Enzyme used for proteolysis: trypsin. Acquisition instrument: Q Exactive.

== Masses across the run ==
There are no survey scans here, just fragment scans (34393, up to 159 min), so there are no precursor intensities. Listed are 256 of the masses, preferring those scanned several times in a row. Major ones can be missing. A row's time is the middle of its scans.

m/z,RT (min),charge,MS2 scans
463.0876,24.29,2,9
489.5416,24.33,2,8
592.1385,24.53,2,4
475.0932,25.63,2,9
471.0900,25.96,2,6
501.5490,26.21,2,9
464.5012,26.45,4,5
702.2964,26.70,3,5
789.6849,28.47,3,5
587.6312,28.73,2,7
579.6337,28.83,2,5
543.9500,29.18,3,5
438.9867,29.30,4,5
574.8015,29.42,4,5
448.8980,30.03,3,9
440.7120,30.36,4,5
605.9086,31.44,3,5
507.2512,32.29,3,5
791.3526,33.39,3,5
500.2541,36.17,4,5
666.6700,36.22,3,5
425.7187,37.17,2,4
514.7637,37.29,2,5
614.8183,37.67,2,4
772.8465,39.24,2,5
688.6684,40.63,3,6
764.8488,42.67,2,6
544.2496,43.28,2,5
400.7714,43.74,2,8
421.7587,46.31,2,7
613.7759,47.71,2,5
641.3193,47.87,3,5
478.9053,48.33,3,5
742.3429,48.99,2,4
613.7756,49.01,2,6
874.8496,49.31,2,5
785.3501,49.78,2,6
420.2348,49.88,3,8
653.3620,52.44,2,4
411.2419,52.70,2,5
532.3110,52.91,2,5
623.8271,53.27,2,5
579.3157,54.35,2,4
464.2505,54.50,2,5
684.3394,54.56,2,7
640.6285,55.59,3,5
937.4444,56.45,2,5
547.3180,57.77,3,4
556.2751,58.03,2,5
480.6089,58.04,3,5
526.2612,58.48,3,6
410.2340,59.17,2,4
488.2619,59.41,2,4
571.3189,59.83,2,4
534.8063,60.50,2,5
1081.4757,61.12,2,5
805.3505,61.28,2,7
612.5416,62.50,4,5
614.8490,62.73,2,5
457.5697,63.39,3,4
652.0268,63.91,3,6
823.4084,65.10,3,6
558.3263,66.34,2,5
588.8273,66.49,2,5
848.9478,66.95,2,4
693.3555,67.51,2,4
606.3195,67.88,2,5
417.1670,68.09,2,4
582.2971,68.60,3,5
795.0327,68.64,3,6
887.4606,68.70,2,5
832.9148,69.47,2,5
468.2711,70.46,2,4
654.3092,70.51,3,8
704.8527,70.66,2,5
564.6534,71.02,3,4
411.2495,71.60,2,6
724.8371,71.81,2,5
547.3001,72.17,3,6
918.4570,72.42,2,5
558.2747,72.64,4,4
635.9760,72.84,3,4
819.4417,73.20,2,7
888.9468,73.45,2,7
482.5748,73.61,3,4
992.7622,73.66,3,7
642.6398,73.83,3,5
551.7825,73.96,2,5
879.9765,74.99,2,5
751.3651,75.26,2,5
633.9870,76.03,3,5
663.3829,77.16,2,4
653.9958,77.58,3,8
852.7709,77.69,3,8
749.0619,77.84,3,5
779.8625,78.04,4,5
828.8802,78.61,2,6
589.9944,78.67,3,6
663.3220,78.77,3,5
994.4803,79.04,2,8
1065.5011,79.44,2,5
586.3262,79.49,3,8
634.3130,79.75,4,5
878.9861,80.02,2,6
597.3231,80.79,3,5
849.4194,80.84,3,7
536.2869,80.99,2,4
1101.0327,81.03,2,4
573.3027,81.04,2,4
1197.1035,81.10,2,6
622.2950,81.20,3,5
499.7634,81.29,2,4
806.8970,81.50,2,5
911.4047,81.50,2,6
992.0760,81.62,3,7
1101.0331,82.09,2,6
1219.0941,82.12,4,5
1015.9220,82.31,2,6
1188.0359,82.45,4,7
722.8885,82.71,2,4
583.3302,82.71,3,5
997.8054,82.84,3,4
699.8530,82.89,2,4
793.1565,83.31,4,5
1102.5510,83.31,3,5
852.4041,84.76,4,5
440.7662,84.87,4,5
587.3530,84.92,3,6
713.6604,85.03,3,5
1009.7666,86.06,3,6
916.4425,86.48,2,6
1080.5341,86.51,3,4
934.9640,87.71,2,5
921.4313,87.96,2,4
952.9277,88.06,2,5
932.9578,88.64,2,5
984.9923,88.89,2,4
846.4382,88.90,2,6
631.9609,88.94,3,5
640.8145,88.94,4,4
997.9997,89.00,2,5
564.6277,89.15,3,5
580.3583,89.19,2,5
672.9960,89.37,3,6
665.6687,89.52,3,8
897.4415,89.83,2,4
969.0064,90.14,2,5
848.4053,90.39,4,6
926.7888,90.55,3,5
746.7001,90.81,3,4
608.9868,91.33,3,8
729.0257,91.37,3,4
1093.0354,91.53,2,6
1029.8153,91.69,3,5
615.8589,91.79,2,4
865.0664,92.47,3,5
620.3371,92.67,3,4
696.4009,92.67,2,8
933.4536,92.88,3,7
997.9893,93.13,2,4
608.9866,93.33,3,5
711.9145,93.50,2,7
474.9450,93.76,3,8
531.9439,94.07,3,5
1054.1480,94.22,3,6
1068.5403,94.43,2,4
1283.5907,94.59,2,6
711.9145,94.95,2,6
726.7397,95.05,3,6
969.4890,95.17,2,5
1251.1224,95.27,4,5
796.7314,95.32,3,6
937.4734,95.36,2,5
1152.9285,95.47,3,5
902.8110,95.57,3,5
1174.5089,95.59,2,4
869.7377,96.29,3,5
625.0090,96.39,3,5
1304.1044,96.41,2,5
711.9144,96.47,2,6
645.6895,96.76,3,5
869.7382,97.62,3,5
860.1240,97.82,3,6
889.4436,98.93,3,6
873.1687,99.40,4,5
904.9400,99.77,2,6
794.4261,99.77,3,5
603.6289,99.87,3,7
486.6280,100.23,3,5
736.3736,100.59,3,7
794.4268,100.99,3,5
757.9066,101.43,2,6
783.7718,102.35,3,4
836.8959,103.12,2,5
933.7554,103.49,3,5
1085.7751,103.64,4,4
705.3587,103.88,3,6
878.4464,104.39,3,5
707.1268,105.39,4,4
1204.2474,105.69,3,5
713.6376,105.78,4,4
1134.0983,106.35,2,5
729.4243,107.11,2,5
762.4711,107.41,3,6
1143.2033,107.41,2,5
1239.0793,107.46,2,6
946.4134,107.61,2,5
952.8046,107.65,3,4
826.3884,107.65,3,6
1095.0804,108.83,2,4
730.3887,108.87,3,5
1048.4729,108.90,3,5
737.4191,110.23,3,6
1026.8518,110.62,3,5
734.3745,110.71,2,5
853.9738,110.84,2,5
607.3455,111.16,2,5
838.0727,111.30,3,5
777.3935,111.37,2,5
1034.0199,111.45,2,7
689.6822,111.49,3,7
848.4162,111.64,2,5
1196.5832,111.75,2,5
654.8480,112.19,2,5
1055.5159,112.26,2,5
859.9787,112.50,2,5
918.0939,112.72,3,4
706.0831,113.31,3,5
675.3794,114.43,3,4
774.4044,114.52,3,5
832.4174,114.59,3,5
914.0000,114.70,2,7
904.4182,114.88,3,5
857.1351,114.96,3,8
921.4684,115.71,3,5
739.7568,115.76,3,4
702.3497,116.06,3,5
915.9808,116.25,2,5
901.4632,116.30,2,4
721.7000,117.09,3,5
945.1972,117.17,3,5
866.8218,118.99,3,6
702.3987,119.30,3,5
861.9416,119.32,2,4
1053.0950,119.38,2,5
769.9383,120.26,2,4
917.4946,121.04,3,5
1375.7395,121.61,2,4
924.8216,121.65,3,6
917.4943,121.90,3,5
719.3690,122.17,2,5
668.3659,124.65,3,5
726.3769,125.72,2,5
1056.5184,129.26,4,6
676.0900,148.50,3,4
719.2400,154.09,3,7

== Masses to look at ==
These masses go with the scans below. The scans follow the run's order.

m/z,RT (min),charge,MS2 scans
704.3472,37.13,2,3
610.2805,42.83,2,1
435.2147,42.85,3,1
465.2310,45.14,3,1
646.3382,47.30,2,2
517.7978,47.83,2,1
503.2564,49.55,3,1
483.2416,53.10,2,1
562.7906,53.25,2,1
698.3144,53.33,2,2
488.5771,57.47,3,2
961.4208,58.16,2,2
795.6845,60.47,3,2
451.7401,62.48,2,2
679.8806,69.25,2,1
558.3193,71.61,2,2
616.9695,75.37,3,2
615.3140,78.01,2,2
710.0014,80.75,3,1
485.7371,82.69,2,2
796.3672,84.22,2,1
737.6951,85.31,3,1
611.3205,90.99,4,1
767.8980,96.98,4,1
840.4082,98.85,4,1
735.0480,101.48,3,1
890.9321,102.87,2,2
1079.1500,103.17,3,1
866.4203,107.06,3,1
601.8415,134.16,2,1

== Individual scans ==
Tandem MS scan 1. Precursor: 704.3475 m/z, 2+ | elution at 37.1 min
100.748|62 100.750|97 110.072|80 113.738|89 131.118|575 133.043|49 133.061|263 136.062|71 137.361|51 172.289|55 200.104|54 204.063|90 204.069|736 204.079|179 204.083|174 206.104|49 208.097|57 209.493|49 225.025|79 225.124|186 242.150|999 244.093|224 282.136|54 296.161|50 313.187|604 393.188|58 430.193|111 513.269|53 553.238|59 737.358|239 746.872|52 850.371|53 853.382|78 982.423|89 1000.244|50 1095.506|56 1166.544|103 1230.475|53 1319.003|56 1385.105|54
Peak labels: 133.061 = y1 | 430.193 = y4 | 853.382 = y8 | 982.423 = y9 | 1095.506 = y10 | 1166.544 = y11 | 242.150 = b2 | 313.187 = b3 | 244.093 = y2-H2O | 225.124 = b2-NH3 | 296.161 = b3-NH3 | 200.104 = internal QA | 393.188 = internal HSPA | 110.072 = imm H
Candidates:
#1 LQAIEAQHSPAEN, secure

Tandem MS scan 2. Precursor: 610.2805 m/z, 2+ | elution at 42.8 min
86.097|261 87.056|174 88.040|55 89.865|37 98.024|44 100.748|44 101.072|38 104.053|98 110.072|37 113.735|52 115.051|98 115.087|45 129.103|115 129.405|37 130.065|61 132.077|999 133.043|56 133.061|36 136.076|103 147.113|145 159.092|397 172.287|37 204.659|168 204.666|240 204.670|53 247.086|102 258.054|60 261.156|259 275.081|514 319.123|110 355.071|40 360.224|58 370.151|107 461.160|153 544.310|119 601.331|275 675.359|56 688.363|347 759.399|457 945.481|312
Peak labels: 147.113 = y1 | 261.156 = y3 | 360.224 = y4 | 544.310 = y6 | 601.331 = y7 | 688.363 = y8 | 759.399 = y9 | 945.481 = y10 | 275.081 = b2 | 461.160 = b3 | 129.103 = y1-H2O | 258.054 = b2-NH3 | 87.056 = a1 | 247.086 = a2 | 115.051 = internal GG | 133.043 = imm C(cam) | 159.092 = imm W
Candidates:
#1 NC(cam)WASGPSVGGK, secure

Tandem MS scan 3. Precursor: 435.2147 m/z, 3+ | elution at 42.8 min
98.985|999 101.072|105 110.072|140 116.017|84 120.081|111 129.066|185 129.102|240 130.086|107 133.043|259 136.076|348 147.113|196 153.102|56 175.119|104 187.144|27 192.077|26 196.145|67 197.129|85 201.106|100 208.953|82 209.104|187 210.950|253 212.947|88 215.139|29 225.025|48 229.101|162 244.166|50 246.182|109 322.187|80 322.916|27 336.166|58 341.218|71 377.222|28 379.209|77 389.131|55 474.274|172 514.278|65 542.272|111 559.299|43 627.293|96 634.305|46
Peak labels: 147.113 = y1 | 246.182 = y2 | 377.222 = y3 | 474.274 = y4 | 634.305 = y5 | 209.104 = b2 | 322.187 = b3 | 379.209 = b4 | 542.272 = b5 | 129.102 = y1-H2O | 130.086 = y1-NH3 | 514.278 = a5 | 389.131 = internal C(cam)PM | 101.072 = imm Q | 110.072 = imm H | 133.043 = imm C(cam) | 136.076 = imm Y
Candidates:
#1 AHLGYQC(cam)PMVK, secure

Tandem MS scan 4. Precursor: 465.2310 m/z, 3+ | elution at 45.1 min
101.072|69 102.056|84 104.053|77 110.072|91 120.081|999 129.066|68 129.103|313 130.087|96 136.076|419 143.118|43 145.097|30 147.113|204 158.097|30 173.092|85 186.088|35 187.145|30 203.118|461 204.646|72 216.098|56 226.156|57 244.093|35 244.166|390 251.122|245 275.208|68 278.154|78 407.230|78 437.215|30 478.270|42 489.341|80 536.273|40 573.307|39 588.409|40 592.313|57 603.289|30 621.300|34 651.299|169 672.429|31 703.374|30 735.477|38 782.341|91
Peak labels: 147.113 = y1 | 278.154 = y2 | 478.270 = y4 | 592.313 = y5 | 437.215 = b4 | 129.103 = y1-H2O | 130.087 = y1-NH3 | 603.289 = y10-H2O++ | 621.300 = b6-H2O | 143.118 = a2 | 102.056 = imm E | 104.053 = imm M | 110.072 = imm H | 136.076 = imm Y
Candidates:
#1 GIHETTYNSIMK, probable

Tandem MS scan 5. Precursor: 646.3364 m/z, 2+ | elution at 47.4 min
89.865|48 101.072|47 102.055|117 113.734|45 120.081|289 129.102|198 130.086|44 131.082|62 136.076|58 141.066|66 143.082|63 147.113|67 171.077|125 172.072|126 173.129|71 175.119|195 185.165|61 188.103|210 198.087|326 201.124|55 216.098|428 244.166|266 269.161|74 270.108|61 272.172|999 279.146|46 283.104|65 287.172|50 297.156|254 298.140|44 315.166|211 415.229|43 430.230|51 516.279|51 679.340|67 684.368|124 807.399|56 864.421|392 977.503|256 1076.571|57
Peak labels: 147.113 = y1 | 244.166 = y2 | 415.229 = y4 | 516.279 = y5 | 679.340 = y6 | 807.399 = y7 | 864.421 = y8 | 977.503 = y9 | 1076.571 = y10 | 216.098 = b2 | 315.166 = b3 | 129.102 = y1-H2O | 130.086 = y1-NH3 | 198.087 = b2-H2O | 297.156 = b3-H2O | 298.140 = b3-NH3 | 188.103 = a2 | 287.172 = a3 | 172.072 = internal GN | 173.129 = internal TV-CO | 201.124 = internal TV | 101.072 = imm Q | 136.076 = imm Y
Candidates:
#1 NTVLGQYTGNPK, secure

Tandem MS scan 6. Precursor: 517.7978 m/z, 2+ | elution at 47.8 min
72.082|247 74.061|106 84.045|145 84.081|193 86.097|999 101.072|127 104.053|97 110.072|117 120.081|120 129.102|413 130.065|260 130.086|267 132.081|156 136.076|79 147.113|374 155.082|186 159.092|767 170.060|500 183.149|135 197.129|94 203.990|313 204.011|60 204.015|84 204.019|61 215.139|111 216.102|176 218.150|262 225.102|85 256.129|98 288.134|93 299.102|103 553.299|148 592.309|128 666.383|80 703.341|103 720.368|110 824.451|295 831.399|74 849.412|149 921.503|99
Peak labels: 147.113 = y1 | 218.150 = y2 | 553.299 = y5 | 666.383 = y6 | 824.451 = y8 | 921.503 = y9 | 129.102 = y1-H2O | 130.086 = y1-NH3 | 183.149 = a2 | 256.129 = internal PGT | 74.061 = imm T | 84.081 = imm K-NH3 | 86.097 = imm L/I | 136.076 = imm Y
Candidates:
#1 LPGTIYTAAK, secure

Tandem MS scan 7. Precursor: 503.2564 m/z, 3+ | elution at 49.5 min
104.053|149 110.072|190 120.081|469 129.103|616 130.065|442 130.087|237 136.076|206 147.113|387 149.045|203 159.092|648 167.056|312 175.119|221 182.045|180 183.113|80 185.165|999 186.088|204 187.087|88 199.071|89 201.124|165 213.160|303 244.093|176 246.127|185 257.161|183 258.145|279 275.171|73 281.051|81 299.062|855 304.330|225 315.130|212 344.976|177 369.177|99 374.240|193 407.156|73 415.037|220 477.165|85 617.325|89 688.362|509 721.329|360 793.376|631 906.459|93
Peak labels: 147.113 = y1 | 275.171 = y2 | 374.240 = y3 | 617.325 = y5 | 688.362 = y6 | 721.329 = b5 | 129.103 = y1-H2O | 130.087 = y1-NH3 | 257.161 = y2-H2O | 258.145 = y2-NH3 | 315.130 = internal ANE | 407.156 = internal NYE | 136.076 = imm Y | 159.092 = imm W
Candidates:
#1 KNYEWVANEVQK, secure

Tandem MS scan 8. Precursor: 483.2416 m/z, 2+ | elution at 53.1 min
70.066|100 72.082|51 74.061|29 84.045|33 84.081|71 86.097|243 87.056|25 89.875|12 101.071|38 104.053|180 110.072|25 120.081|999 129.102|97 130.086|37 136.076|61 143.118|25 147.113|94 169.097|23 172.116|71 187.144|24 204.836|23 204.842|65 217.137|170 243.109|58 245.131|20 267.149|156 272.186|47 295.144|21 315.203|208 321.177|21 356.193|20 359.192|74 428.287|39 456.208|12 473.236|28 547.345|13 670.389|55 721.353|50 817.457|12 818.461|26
Peak labels: 147.113 = y1 | 359.192 = y3 | 473.236 = y4 | 721.353 = y6 | 245.131 = b2 | 129.102 = y1-H2O | 130.086 = y1-NH3 | 456.208 = y4-NH3 | 217.137 = a2 | 70.066 = imm P | 74.061 = imm T | 84.081 = imm K-NH3 | 86.097 = imm L/I | 87.056 = imm N | 104.053 = imm M | 120.081 = imm F
Candidates:
#1 MLTFNPDK, secure

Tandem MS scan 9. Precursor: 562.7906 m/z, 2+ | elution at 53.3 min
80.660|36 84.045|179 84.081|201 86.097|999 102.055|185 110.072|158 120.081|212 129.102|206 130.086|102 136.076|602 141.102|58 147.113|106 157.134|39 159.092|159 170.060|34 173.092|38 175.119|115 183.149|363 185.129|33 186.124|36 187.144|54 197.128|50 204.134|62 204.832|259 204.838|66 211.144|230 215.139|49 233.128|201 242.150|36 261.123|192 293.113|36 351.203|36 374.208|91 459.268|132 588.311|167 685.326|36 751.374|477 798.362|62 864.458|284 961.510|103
Peak labels: 175.119 = y1 | 459.268 = y4 | 588.311 = y5 | 751.374 = y6 | 864.458 = y7 | 961.510 = y8 | 261.123 = b2 | 374.208 = b3 | 233.128 = a2 | 183.149 = internal PL-CO | 211.144 = internal PL | 293.113 = internal YE | 84.045 = imm E-H2O | 86.097 = imm L/I | 102.055 = imm E | 136.076 = imm Y
Candidates:
#1 YPLYEAVNR, secure

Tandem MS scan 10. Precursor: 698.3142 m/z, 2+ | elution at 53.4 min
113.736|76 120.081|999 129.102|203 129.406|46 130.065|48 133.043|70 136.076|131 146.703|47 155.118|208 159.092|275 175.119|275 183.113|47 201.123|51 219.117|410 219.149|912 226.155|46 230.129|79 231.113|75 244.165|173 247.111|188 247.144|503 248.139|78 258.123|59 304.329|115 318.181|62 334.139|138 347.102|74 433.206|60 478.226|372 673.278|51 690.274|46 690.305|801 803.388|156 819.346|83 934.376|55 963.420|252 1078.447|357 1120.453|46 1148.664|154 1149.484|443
Peak labels: 175.119 = y1 | 478.226 = y4 | 690.305 = y6 | 963.420 = y8 | 1078.447 = y9 | 1149.484 = y10 | 247.144 = b2 | 318.181 = b3 | 433.206 = b4 | 673.278 = y6-NH3 | 219.149 = a2 | 334.139 = internal FAD | 347.102 = internal ADC(cam) | 120.081 = imm F | 133.043 = imm C(cam)
Candidates:
#1 VFADC(cam)LPDSSER, secure

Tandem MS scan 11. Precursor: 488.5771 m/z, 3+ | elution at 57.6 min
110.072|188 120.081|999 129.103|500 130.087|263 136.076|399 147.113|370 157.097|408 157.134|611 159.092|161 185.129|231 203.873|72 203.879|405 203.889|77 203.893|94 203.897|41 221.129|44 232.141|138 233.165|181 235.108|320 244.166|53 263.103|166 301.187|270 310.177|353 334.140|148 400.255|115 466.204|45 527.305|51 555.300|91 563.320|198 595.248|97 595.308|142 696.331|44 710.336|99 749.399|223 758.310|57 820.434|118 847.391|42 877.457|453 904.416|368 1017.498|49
Peak labels: 147.113 = y1 | 310.177 = y2 | 595.308 = y5 | 710.336 = y6 | 847.391 = y7 | 904.416 = y8 | 1017.498 = y9 | 185.129 = b2 | 129.103 = y1-H2O | 130.087 = y1-NH3 | 157.134 = a2 | 157.097 = internal GV | 235.108 = internal DF-CO | 263.103 = internal DF | 334.140 = internal ADF | 110.072 = imm H | 120.081 = imm F | 136.076 = imm Y
Candidates:
#1 IADFIGHDGVEYK, secure

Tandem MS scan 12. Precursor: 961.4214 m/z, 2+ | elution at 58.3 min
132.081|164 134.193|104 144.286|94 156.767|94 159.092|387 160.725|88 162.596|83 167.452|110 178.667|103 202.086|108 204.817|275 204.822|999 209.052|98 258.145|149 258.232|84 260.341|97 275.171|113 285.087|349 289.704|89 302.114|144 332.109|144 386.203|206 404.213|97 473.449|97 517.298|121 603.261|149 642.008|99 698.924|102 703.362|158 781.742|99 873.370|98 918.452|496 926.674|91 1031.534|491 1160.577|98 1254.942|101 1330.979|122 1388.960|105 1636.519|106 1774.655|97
Peak labels: 275.171 = y2 | 404.213 = y3 | 517.298 = y4 | 703.362 = y6 | 918.452 = y8 | 1031.534 = y9 | 1160.577 = y10 | 302.114 = b2 | 258.145 = y2-NH3 | 386.203 = y3-H2O | 332.109 = internal DSE | 159.092 = imm W
Candidates:
#1 WDSEDEELSQADIEQK, secure

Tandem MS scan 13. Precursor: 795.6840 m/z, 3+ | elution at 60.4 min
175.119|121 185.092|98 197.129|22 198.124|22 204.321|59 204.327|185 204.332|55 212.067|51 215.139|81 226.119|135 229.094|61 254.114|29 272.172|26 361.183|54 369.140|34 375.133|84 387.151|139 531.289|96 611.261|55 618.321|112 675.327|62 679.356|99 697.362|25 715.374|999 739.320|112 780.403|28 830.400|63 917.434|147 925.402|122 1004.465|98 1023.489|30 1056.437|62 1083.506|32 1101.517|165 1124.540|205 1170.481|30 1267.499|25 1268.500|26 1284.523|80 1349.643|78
Peak labels: 175.119 = y1 | 361.183 = y3 | 531.289 = y5 | 618.321 = y6 | 715.374 = y7 | 830.400 = y8 | 917.434 = y9 | 1004.465 = y10 | 1101.517 = y11 | 375.133 = b3 | 611.261 = b5 | 739.320 = b6 | 925.402 = b7 | 1056.437 = b8 | 1170.481 = b9 | 1284.523 = b10 | 697.362 = y7-H2O | 1083.506 = y11-H2O | 1267.499 = b10-NH3 | 185.092 = internal PS | 229.094 = internal NN | 387.151 = internal PSSD | 1268.500 = b10-NH3 isotope
Candidates:
#1 MDQVHQWMNNPSSDPSGLGER, secure

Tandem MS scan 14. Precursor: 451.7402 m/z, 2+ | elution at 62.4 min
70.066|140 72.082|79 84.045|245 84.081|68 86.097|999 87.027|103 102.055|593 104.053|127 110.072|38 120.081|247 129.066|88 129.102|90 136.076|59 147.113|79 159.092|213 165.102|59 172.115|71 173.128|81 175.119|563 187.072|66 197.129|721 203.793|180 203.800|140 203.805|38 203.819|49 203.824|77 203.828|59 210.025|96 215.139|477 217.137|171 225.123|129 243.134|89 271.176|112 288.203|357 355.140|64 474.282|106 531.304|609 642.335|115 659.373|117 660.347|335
Peak labels: 175.119 = y1 | 288.203 = y2 | 474.282 = y3 | 531.304 = y4 | 660.347 = y5 | 243.134 = b2 | 271.176 = y2-NH3 | 642.335 = y5-H2O | 225.123 = b2-H2O | 102.055 = a1 | 215.139 = a2 | 187.072 = internal EG | 84.045 = imm E-H2O | 86.097 = imm L/I | 159.092 = imm W
Candidates:
#1 ELEGWIR, probable

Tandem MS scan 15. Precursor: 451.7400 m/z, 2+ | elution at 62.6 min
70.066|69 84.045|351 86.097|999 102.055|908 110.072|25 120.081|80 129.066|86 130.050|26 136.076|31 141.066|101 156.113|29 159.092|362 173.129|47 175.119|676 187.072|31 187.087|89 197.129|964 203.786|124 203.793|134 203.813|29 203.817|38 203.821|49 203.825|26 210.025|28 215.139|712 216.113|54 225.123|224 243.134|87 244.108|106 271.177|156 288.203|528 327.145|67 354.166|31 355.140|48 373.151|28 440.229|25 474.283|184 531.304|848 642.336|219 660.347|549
The same precursor as scan 14 and at about the same time. Recurring here: that scan's b2, y1, y2, y3, y4 and y5.
Peak labels: 175.119 = y1 | 288.203 = y2 | 474.283 = y3 | 531.304 = y4 | 660.347 = y5 | 243.134 = b2 | 271.177 = y2-NH3 | 642.336 = y5-H2O | 225.123 = b2-H2O | 354.166 = b3-H2O | 102.055 = a1 | 215.139 = a2 | 187.072 = internal EG | 216.113 = internal GW-CO | 244.108 = internal GW | 355.140 = internal EGW-H2O | 373.151 = internal EGW | 84.045 = imm E-H2O | 86.097 = imm L/I | 159.092 = imm W
Candidates:
#1 ELEGWIR, probable

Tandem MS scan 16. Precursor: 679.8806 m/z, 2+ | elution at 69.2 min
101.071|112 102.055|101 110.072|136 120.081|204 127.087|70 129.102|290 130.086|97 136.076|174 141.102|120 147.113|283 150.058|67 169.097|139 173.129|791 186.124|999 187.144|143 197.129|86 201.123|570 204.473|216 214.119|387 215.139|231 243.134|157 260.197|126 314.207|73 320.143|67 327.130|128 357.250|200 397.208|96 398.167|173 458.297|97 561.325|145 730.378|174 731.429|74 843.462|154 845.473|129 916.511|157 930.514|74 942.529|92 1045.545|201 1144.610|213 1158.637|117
Peak labels: 147.113 = y1 | 260.197 = y2 | 561.325 = y5 | 731.429 = y7 | 845.473 = y8 | 916.511 = y9 | 1045.545 = y10 | 1158.637 = y11 | 201.123 = b2 | 314.207 = b3 | 129.102 = y1-H2O | 130.086 = y1-NH3 | 173.129 = a2 | 102.055 = imm E
Candidates:
#1 TVLEANGISVDLK, secure

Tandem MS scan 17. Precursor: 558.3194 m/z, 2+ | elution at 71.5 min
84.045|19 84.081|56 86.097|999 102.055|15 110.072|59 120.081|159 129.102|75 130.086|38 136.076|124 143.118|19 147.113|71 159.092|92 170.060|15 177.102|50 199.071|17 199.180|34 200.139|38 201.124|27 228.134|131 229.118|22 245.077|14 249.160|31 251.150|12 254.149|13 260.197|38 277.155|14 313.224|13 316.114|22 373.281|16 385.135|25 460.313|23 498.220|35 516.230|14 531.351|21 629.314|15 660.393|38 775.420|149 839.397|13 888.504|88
Peak labels: 147.113 = y1 | 260.197 = y2 | 373.281 = y3 | 460.313 = y4 | 531.351 = y5 | 660.393 = y6 | 775.420 = y7 | 888.504 = y8 | 228.134 = b3 | 129.102 = y1-H2O | 130.086 = y1-NH3 | 200.139 = a3 | 201.124 = internal SL | 229.118 = internal ID | 245.077 = internal DE | 316.114 = internal DEA | 84.045 = imm E-H2O | 84.081 = imm K-NH3 | 86.097 = imm L/I | 102.055 = imm E
Candidates:
#1 GGIIDEASLLK, secure

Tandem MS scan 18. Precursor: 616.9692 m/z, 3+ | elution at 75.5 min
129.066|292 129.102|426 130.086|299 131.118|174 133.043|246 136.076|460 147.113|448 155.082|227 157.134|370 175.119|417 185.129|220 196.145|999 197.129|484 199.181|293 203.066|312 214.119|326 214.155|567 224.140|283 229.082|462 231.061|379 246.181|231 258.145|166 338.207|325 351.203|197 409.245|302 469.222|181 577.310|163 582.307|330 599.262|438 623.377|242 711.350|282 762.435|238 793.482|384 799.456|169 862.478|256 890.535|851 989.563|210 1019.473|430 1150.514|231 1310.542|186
Peak labels: 175.119 = y1 | 469.222 = y3 | 582.307 = y4 | 711.350 = y5 | 1019.473 = y8 | 1150.514 = y9 | 1310.542 = y10 | 224.140 = b2-H2O | 338.207 = b3-NH3 | 409.245 = b4-NH3 | 214.155 = a2 | 133.043 = imm C(cam) | 136.076 = imm Y
Candidates:
#1 QILALC(cam)MGNHELYMR, secure

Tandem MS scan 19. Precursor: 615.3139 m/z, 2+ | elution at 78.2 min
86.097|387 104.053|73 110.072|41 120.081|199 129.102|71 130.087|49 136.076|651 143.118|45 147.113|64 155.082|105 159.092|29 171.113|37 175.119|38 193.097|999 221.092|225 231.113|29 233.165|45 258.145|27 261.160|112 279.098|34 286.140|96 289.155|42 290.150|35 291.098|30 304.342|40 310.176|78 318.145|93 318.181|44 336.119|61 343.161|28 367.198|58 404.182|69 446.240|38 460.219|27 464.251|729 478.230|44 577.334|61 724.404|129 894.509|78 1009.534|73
Peak labels: 147.113 = y1 | 310.176 = y2 | 367.198 = y3 | 464.251 = y4 | 577.334 = y5 | 724.404 = y6 | 894.509 = y8 | 1009.534 = y9 | 221.092 = b2 | 336.119 = b3 | 129.102 = y1-H2O | 130.087 = y1-NH3 | 446.240 = y4-H2O | 193.097 = a2 | 143.118 = internal GL-CO | 155.082 = internal PG | 171.113 = internal GL | 233.165 = internal LF-CO | 261.160 = internal LF | 279.098 = internal YD | 286.140 = internal DGL | 318.145 = internal PGY | 318.181 = internal GLF | 86.097 = imm L/I | 120.081 = imm F | 136.076 = imm Y
Candidates:
#1 GYDGLFLPGYK, secure

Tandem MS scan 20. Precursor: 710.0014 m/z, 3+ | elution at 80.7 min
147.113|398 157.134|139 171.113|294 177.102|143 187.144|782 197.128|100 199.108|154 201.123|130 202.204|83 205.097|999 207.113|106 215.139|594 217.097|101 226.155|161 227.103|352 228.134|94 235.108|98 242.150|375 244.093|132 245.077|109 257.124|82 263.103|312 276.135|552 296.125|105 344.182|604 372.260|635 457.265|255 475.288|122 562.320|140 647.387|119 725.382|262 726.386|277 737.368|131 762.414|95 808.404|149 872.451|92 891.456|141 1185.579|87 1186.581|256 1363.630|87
Peak labels: 147.113 = y1 | 372.260 = y3 | 647.387 = y5 | 762.414 = y6 | 891.456 = y7 | 1363.630 = y11 | 205.097 = b2 | 276.135 = b3 | 242.150 = y4-NH3++ | 177.102 = a2
Candidates:
#1 FGALNFDDEDLEDFQPKK, probable

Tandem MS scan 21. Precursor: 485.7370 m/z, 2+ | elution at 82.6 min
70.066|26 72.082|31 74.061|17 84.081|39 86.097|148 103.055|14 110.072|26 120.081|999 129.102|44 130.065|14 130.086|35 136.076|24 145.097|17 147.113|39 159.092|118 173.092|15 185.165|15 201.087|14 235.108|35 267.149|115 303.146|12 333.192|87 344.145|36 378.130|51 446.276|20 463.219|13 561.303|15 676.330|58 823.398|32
Peak labels: 147.113 = y1 | 333.192 = y2 | 446.276 = y3 | 561.303 = y4 | 676.330 = y5 | 823.398 = y6 | 129.102 = y1-H2O | 130.086 = y1-NH3 | 267.149 = a2 | 344.145 = internal DDL | 378.130 = internal FDD | 84.081 = imm K-NH3 | 86.097 = imm L/I | 120.081 = imm F | 159.092 = imm W
Candidates:
#1 FFDDLWK, secure

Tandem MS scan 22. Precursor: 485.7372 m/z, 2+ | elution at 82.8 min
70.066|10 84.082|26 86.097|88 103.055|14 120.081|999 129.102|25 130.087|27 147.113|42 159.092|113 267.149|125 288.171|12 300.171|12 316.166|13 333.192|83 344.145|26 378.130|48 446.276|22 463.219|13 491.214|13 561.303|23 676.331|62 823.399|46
The same precursor as scan 21 and at about the same time. The peaks in common include scan 21's y1, y2, y3, y4, y5 and y6.
Peak labels: 147.113 = y1 | 333.192 = y2 | 446.276 = y3 | 561.303 = y4 | 676.331 = y5 | 823.399 = y6 | 129.102 = y1-H2O | 130.087 = y1-NH3 | 316.166 = y2-NH3 | 267.149 = a2 | 300.171 = internal LW | 344.145 = internal DDL | 378.130 = internal FDD | 491.214 = internal FDDL | 84.082 = imm K-NH3 | 86.097 = imm L/I | 120.081 = imm F | 159.092 = imm W
Candidates:
#1 FFDDLWK, secure

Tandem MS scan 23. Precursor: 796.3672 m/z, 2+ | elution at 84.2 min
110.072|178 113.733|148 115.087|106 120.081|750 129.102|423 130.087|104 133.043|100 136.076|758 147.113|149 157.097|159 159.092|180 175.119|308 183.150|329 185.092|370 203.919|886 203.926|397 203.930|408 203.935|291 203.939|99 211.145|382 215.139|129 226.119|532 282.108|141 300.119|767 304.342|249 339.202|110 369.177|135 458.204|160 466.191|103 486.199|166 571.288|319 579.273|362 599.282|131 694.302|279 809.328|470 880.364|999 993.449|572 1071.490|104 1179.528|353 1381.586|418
Peak labels: 175.119 = y1 | 466.191 = y3 | 579.273 = y4 | 694.302 = y5 | 809.328 = y6 | 880.364 = y7 | 993.449 = y8 | 1179.528 = y9 | 1381.586 = y11 | 211.145 = b2 | 599.282 = b5 | 183.150 = a2 | 571.288 = a5 | 282.108 = internal PSD-H2O | 300.119 = internal PSD | 486.199 = internal PSDW | 133.043 = imm C(cam) | 159.092 = imm W
Candidates:
#1 IPSDWLADDIC(cam)MR, secure

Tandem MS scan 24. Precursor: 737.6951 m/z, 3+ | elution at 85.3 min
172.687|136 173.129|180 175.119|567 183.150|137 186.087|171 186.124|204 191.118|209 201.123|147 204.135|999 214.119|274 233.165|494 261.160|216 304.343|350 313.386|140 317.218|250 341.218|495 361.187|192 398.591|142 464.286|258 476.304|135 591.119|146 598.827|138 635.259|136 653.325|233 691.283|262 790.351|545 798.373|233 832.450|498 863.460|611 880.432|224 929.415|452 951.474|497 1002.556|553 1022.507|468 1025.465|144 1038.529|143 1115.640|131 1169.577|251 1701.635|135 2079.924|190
Peak labels: 204.135 = y2 | 317.218 = y3 | 464.286 = y4 | 880.432 = y7 | 951.474 = y8 | 1022.507 = y9 | 1169.577 = y10 | 798.373 = b7 | 929.415 = b8 | 186.124 = y2-H2O | 1025.465 = b9-NH3
Candidates:
#1 IQGQNQEMLFAAC(cam)QQFLGK, secure

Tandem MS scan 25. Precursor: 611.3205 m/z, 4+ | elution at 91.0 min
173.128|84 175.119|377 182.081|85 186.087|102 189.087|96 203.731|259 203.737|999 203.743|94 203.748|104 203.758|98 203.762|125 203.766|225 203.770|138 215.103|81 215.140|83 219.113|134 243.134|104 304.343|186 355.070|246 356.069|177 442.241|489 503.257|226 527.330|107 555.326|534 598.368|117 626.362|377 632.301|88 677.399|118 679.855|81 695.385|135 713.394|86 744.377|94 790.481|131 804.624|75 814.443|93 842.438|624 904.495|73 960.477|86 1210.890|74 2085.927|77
Peak labels: 175.119 = y1 | 503.257 = y4 | 632.301 = y5 | 960.477 = y8 | 679.855 = y11++ | 744.377 = y12++ | 442.241 = b4 | 555.326 = b5 | 626.362 = b6 | 713.394 = b7 | 842.438 = b8 | 695.385 = b7-H2O | 527.330 = a5 | 598.368 = a6 | 814.443 = a8 | 215.140 = internal EI-CO | 243.134 = internal EI
Candidates:
#1 RVGEIASELEELRSQLEQAER, secure

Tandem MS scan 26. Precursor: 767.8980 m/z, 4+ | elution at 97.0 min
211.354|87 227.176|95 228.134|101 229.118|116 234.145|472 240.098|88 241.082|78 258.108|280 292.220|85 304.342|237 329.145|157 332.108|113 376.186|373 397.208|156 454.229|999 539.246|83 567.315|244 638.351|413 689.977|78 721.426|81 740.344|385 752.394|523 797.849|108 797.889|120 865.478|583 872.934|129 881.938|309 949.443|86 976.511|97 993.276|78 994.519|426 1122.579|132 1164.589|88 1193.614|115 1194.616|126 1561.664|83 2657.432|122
Peak labels: 234.145 = y2 | 397.208 = y3 | 454.229 = y4 | 567.315 = y5 | 638.351 = y6 | 752.394 = y7 | 865.478 = y8 | 994.519 = y9 | 1122.579 = y10 | 1193.614 = y11 | 332.108 = b3 | 740.344 = b13++ | 881.938 = b16++ | 976.511 = y9-H2O | 872.934 = b16-H2O++ | 228.134 = internal LN | 229.118 = internal DL | 240.098 = internal EQ-H2O | 258.108 = internal EQ | 329.145 = internal AQE | 1194.616 = y11 isotope
Candidates:
#1 ESDLAAHQDRVEQIVAIAQELNALGYSK, probable

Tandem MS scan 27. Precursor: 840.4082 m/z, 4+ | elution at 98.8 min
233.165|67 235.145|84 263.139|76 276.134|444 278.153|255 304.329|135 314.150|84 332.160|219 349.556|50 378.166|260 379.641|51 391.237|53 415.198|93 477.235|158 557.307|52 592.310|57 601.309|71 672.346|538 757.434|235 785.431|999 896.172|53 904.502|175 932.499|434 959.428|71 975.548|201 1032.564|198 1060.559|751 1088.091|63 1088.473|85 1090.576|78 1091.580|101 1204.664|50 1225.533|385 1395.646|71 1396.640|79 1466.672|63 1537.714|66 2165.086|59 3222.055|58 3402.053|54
Peak labels: 278.153 = y2 | 391.237 = y3 | 592.310 = y5 | 959.428 = y8 | 1088.473 = y9 | 1225.533 = y10 | 1395.646 = y12 | 1466.672 = y13 | 1537.714 = y14 | 601.309 = b5 | 672.346 = b6 | 785.431 = b7 | 932.499 = b8 | 1060.559 = b9 | 757.434 = a7 | 904.502 = a8 | 1032.564 = a9 | 276.134 = internal FQ | 314.150 = internal PSF-H2O | 332.160 = internal PSF | 1396.640 = y12 isotope
Candidates:
#1 FRAPEALFQPSFLGMEAAGIHETCYNSIMK, probable

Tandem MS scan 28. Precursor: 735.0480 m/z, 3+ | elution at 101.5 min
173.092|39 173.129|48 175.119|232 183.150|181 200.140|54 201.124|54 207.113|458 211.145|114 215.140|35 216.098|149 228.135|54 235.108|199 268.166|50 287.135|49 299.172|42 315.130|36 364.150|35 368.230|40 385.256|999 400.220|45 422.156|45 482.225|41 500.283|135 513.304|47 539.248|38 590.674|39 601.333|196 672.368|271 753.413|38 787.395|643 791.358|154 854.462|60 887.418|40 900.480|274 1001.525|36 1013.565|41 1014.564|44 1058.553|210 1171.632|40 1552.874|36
Peak labels: 175.119 = y1 | 385.256 = y3 | 500.283 = y4 | 601.333 = y5 | 672.368 = y6 | 787.395 = y7 | 900.480 = y8 | 1013.565 = y9 | 235.108 = b2 | 364.150 = b3 | 791.358 = b7 | 368.230 = y3-NH3 | 887.418 = b8-NH3 | 207.113 = a2 | 173.092 = internal AT | 183.150 = internal PI-CO | 200.140 = internal NL-CO | 211.145 = internal PI | 216.098 = internal TN | 228.135 = internal NL | 287.135 = internal ATN | 299.172 = internal ANL | 315.130 = internal EAN | 400.220 = internal IATN | 422.156 = internal YEE | 1014.564 = y9 isotope
Candidates:
#1 AYEEANLIATNLLDATDPIR, secure

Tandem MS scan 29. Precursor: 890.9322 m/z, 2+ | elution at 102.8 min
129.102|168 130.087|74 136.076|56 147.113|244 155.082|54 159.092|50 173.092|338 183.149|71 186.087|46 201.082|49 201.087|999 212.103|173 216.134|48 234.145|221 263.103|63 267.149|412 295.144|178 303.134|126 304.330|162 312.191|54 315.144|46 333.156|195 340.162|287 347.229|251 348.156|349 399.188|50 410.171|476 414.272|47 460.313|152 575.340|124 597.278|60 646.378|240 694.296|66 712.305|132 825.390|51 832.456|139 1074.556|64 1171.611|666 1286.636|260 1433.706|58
Peak labels: 147.113 = y1 | 234.145 = y2 | 347.229 = y3 | 460.313 = y4 | 575.340 = y5 | 646.378 = y6 | 832.456 = y7 | 1074.556 = y9 | 1171.611 = y10 | 1286.636 = y11 | 1433.706 = y12 | 201.087 = b2 | 348.156 = b3 | 129.102 = y1-H2O | 130.087 = y1-NH3 | 216.134 = y2-H2O | 173.092 = a2 | 212.103 = internal PN | 263.103 = internal FD | 267.149 = internal FF-CO | 295.144 = internal FF | 315.144 = internal QW | 340.162 = internal PNQ | 410.171 = internal FFD | 597.278 = internal PNQWA | 712.305 = internal PNQWAD | 159.092 = imm W
Candidates:
#1 AEFFDPNQWADILSK, secure

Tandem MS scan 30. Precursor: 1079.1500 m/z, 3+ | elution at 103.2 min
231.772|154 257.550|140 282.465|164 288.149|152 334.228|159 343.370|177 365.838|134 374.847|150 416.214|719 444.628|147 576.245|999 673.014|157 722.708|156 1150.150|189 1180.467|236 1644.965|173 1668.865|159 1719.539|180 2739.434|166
Peak labels: 416.214 = y4 | 576.245 = y5 | 1180.467 = b11
Candidates:
#1 NYDGDVQSDSVAQGFGSLGMMTSVLVC(cam)PDGK picked at isotope +1, uncertain
#2 NYDGDVQSDSVAQ(deam)GFGSLGMMTSVLVC(cam)PDGK, outside chance

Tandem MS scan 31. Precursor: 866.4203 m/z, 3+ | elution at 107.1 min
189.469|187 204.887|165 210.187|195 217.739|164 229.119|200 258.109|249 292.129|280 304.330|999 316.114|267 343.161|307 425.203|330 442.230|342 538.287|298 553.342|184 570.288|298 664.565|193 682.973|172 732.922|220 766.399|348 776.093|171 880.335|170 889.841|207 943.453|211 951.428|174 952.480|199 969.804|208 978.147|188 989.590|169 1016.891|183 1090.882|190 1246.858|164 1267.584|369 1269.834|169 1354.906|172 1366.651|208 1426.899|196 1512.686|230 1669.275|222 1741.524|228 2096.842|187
Peak labels: 425.203 = y3 | 538.287 = y4 | 766.399 = y6 | 952.480 = y7 | 1267.584 = y10 | 1366.651 = y11 | 229.119 = b2 | 343.161 = b3 | 442.230 = b4 | 570.288 = b5 | 316.114 = internal DAE
Candidates:
#1 LDNVQEYQQIVDAEWDILYDK, secure

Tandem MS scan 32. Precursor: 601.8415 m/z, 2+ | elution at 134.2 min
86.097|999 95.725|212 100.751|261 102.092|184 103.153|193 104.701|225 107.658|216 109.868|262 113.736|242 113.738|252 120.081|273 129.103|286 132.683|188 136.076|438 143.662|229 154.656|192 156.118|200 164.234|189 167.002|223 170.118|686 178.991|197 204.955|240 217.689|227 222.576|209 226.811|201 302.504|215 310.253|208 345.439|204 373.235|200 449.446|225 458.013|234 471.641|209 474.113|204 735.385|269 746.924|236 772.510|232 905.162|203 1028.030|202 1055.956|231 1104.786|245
Peak labels: 735.385 = y6 | 129.103 = y1-H2O | 86.097 = imm L/I
Candidates:
#1 KKPNAMWLSK, uncertain

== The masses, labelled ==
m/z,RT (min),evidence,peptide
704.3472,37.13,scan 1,LQAIEAQHSPAEN
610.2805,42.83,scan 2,NC(cam)WASGPSVGGK
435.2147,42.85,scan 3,AHLGYQC(cam)PMVK
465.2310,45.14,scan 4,GIHETTYNSIMK
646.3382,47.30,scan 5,NTVLGQYTGNPK
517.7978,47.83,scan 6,LPGTIYTAAK
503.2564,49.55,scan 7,KNYEWVANEVQK
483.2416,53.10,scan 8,MLTFNPDK
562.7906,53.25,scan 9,YPLYEAVNR
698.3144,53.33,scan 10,VFADC(cam)LPDSSER
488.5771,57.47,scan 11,IADFIGHDGVEYK
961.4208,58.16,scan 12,WDSEDEELSQADIEQK
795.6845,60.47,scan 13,MDQVHQWMNNPSSDPSGLGER
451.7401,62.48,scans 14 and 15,ELEGWIR
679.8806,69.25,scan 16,TVLEANGISVDLK
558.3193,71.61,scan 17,GGIIDEASLLK
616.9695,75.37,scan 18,QILALC(cam)MGNHELYMR
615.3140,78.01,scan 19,GYDGLFLPGYK
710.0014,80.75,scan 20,FGALNFDDEDLEDFQPKK
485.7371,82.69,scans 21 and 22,FFDDLWK
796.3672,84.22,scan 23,IPSDWLADDIC(cam)MR
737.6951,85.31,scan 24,IQGQNQEMLFAAC(cam)QQFLGK
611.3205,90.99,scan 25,RVGEIASELEELRSQLEQAER
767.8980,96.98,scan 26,ESDLAAHQDRVEQIVAIAQELNALGYSK
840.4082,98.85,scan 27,FRAPEALFQPSFLGMEAAGIHETCYNSIMK
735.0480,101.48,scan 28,AYEEANLIATNLLDATDPIR
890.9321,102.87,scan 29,AEFFDPNQWADILSK
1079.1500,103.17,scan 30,NYDGDVQSDSVAQGFGSLGMMTSVLVC(cam)PDGK picked at isotope +1 (only a guess)
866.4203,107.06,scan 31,LDNVQEYQQIVDAEWDILYDK
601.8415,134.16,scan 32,KKPNAMWLSK (only a guess)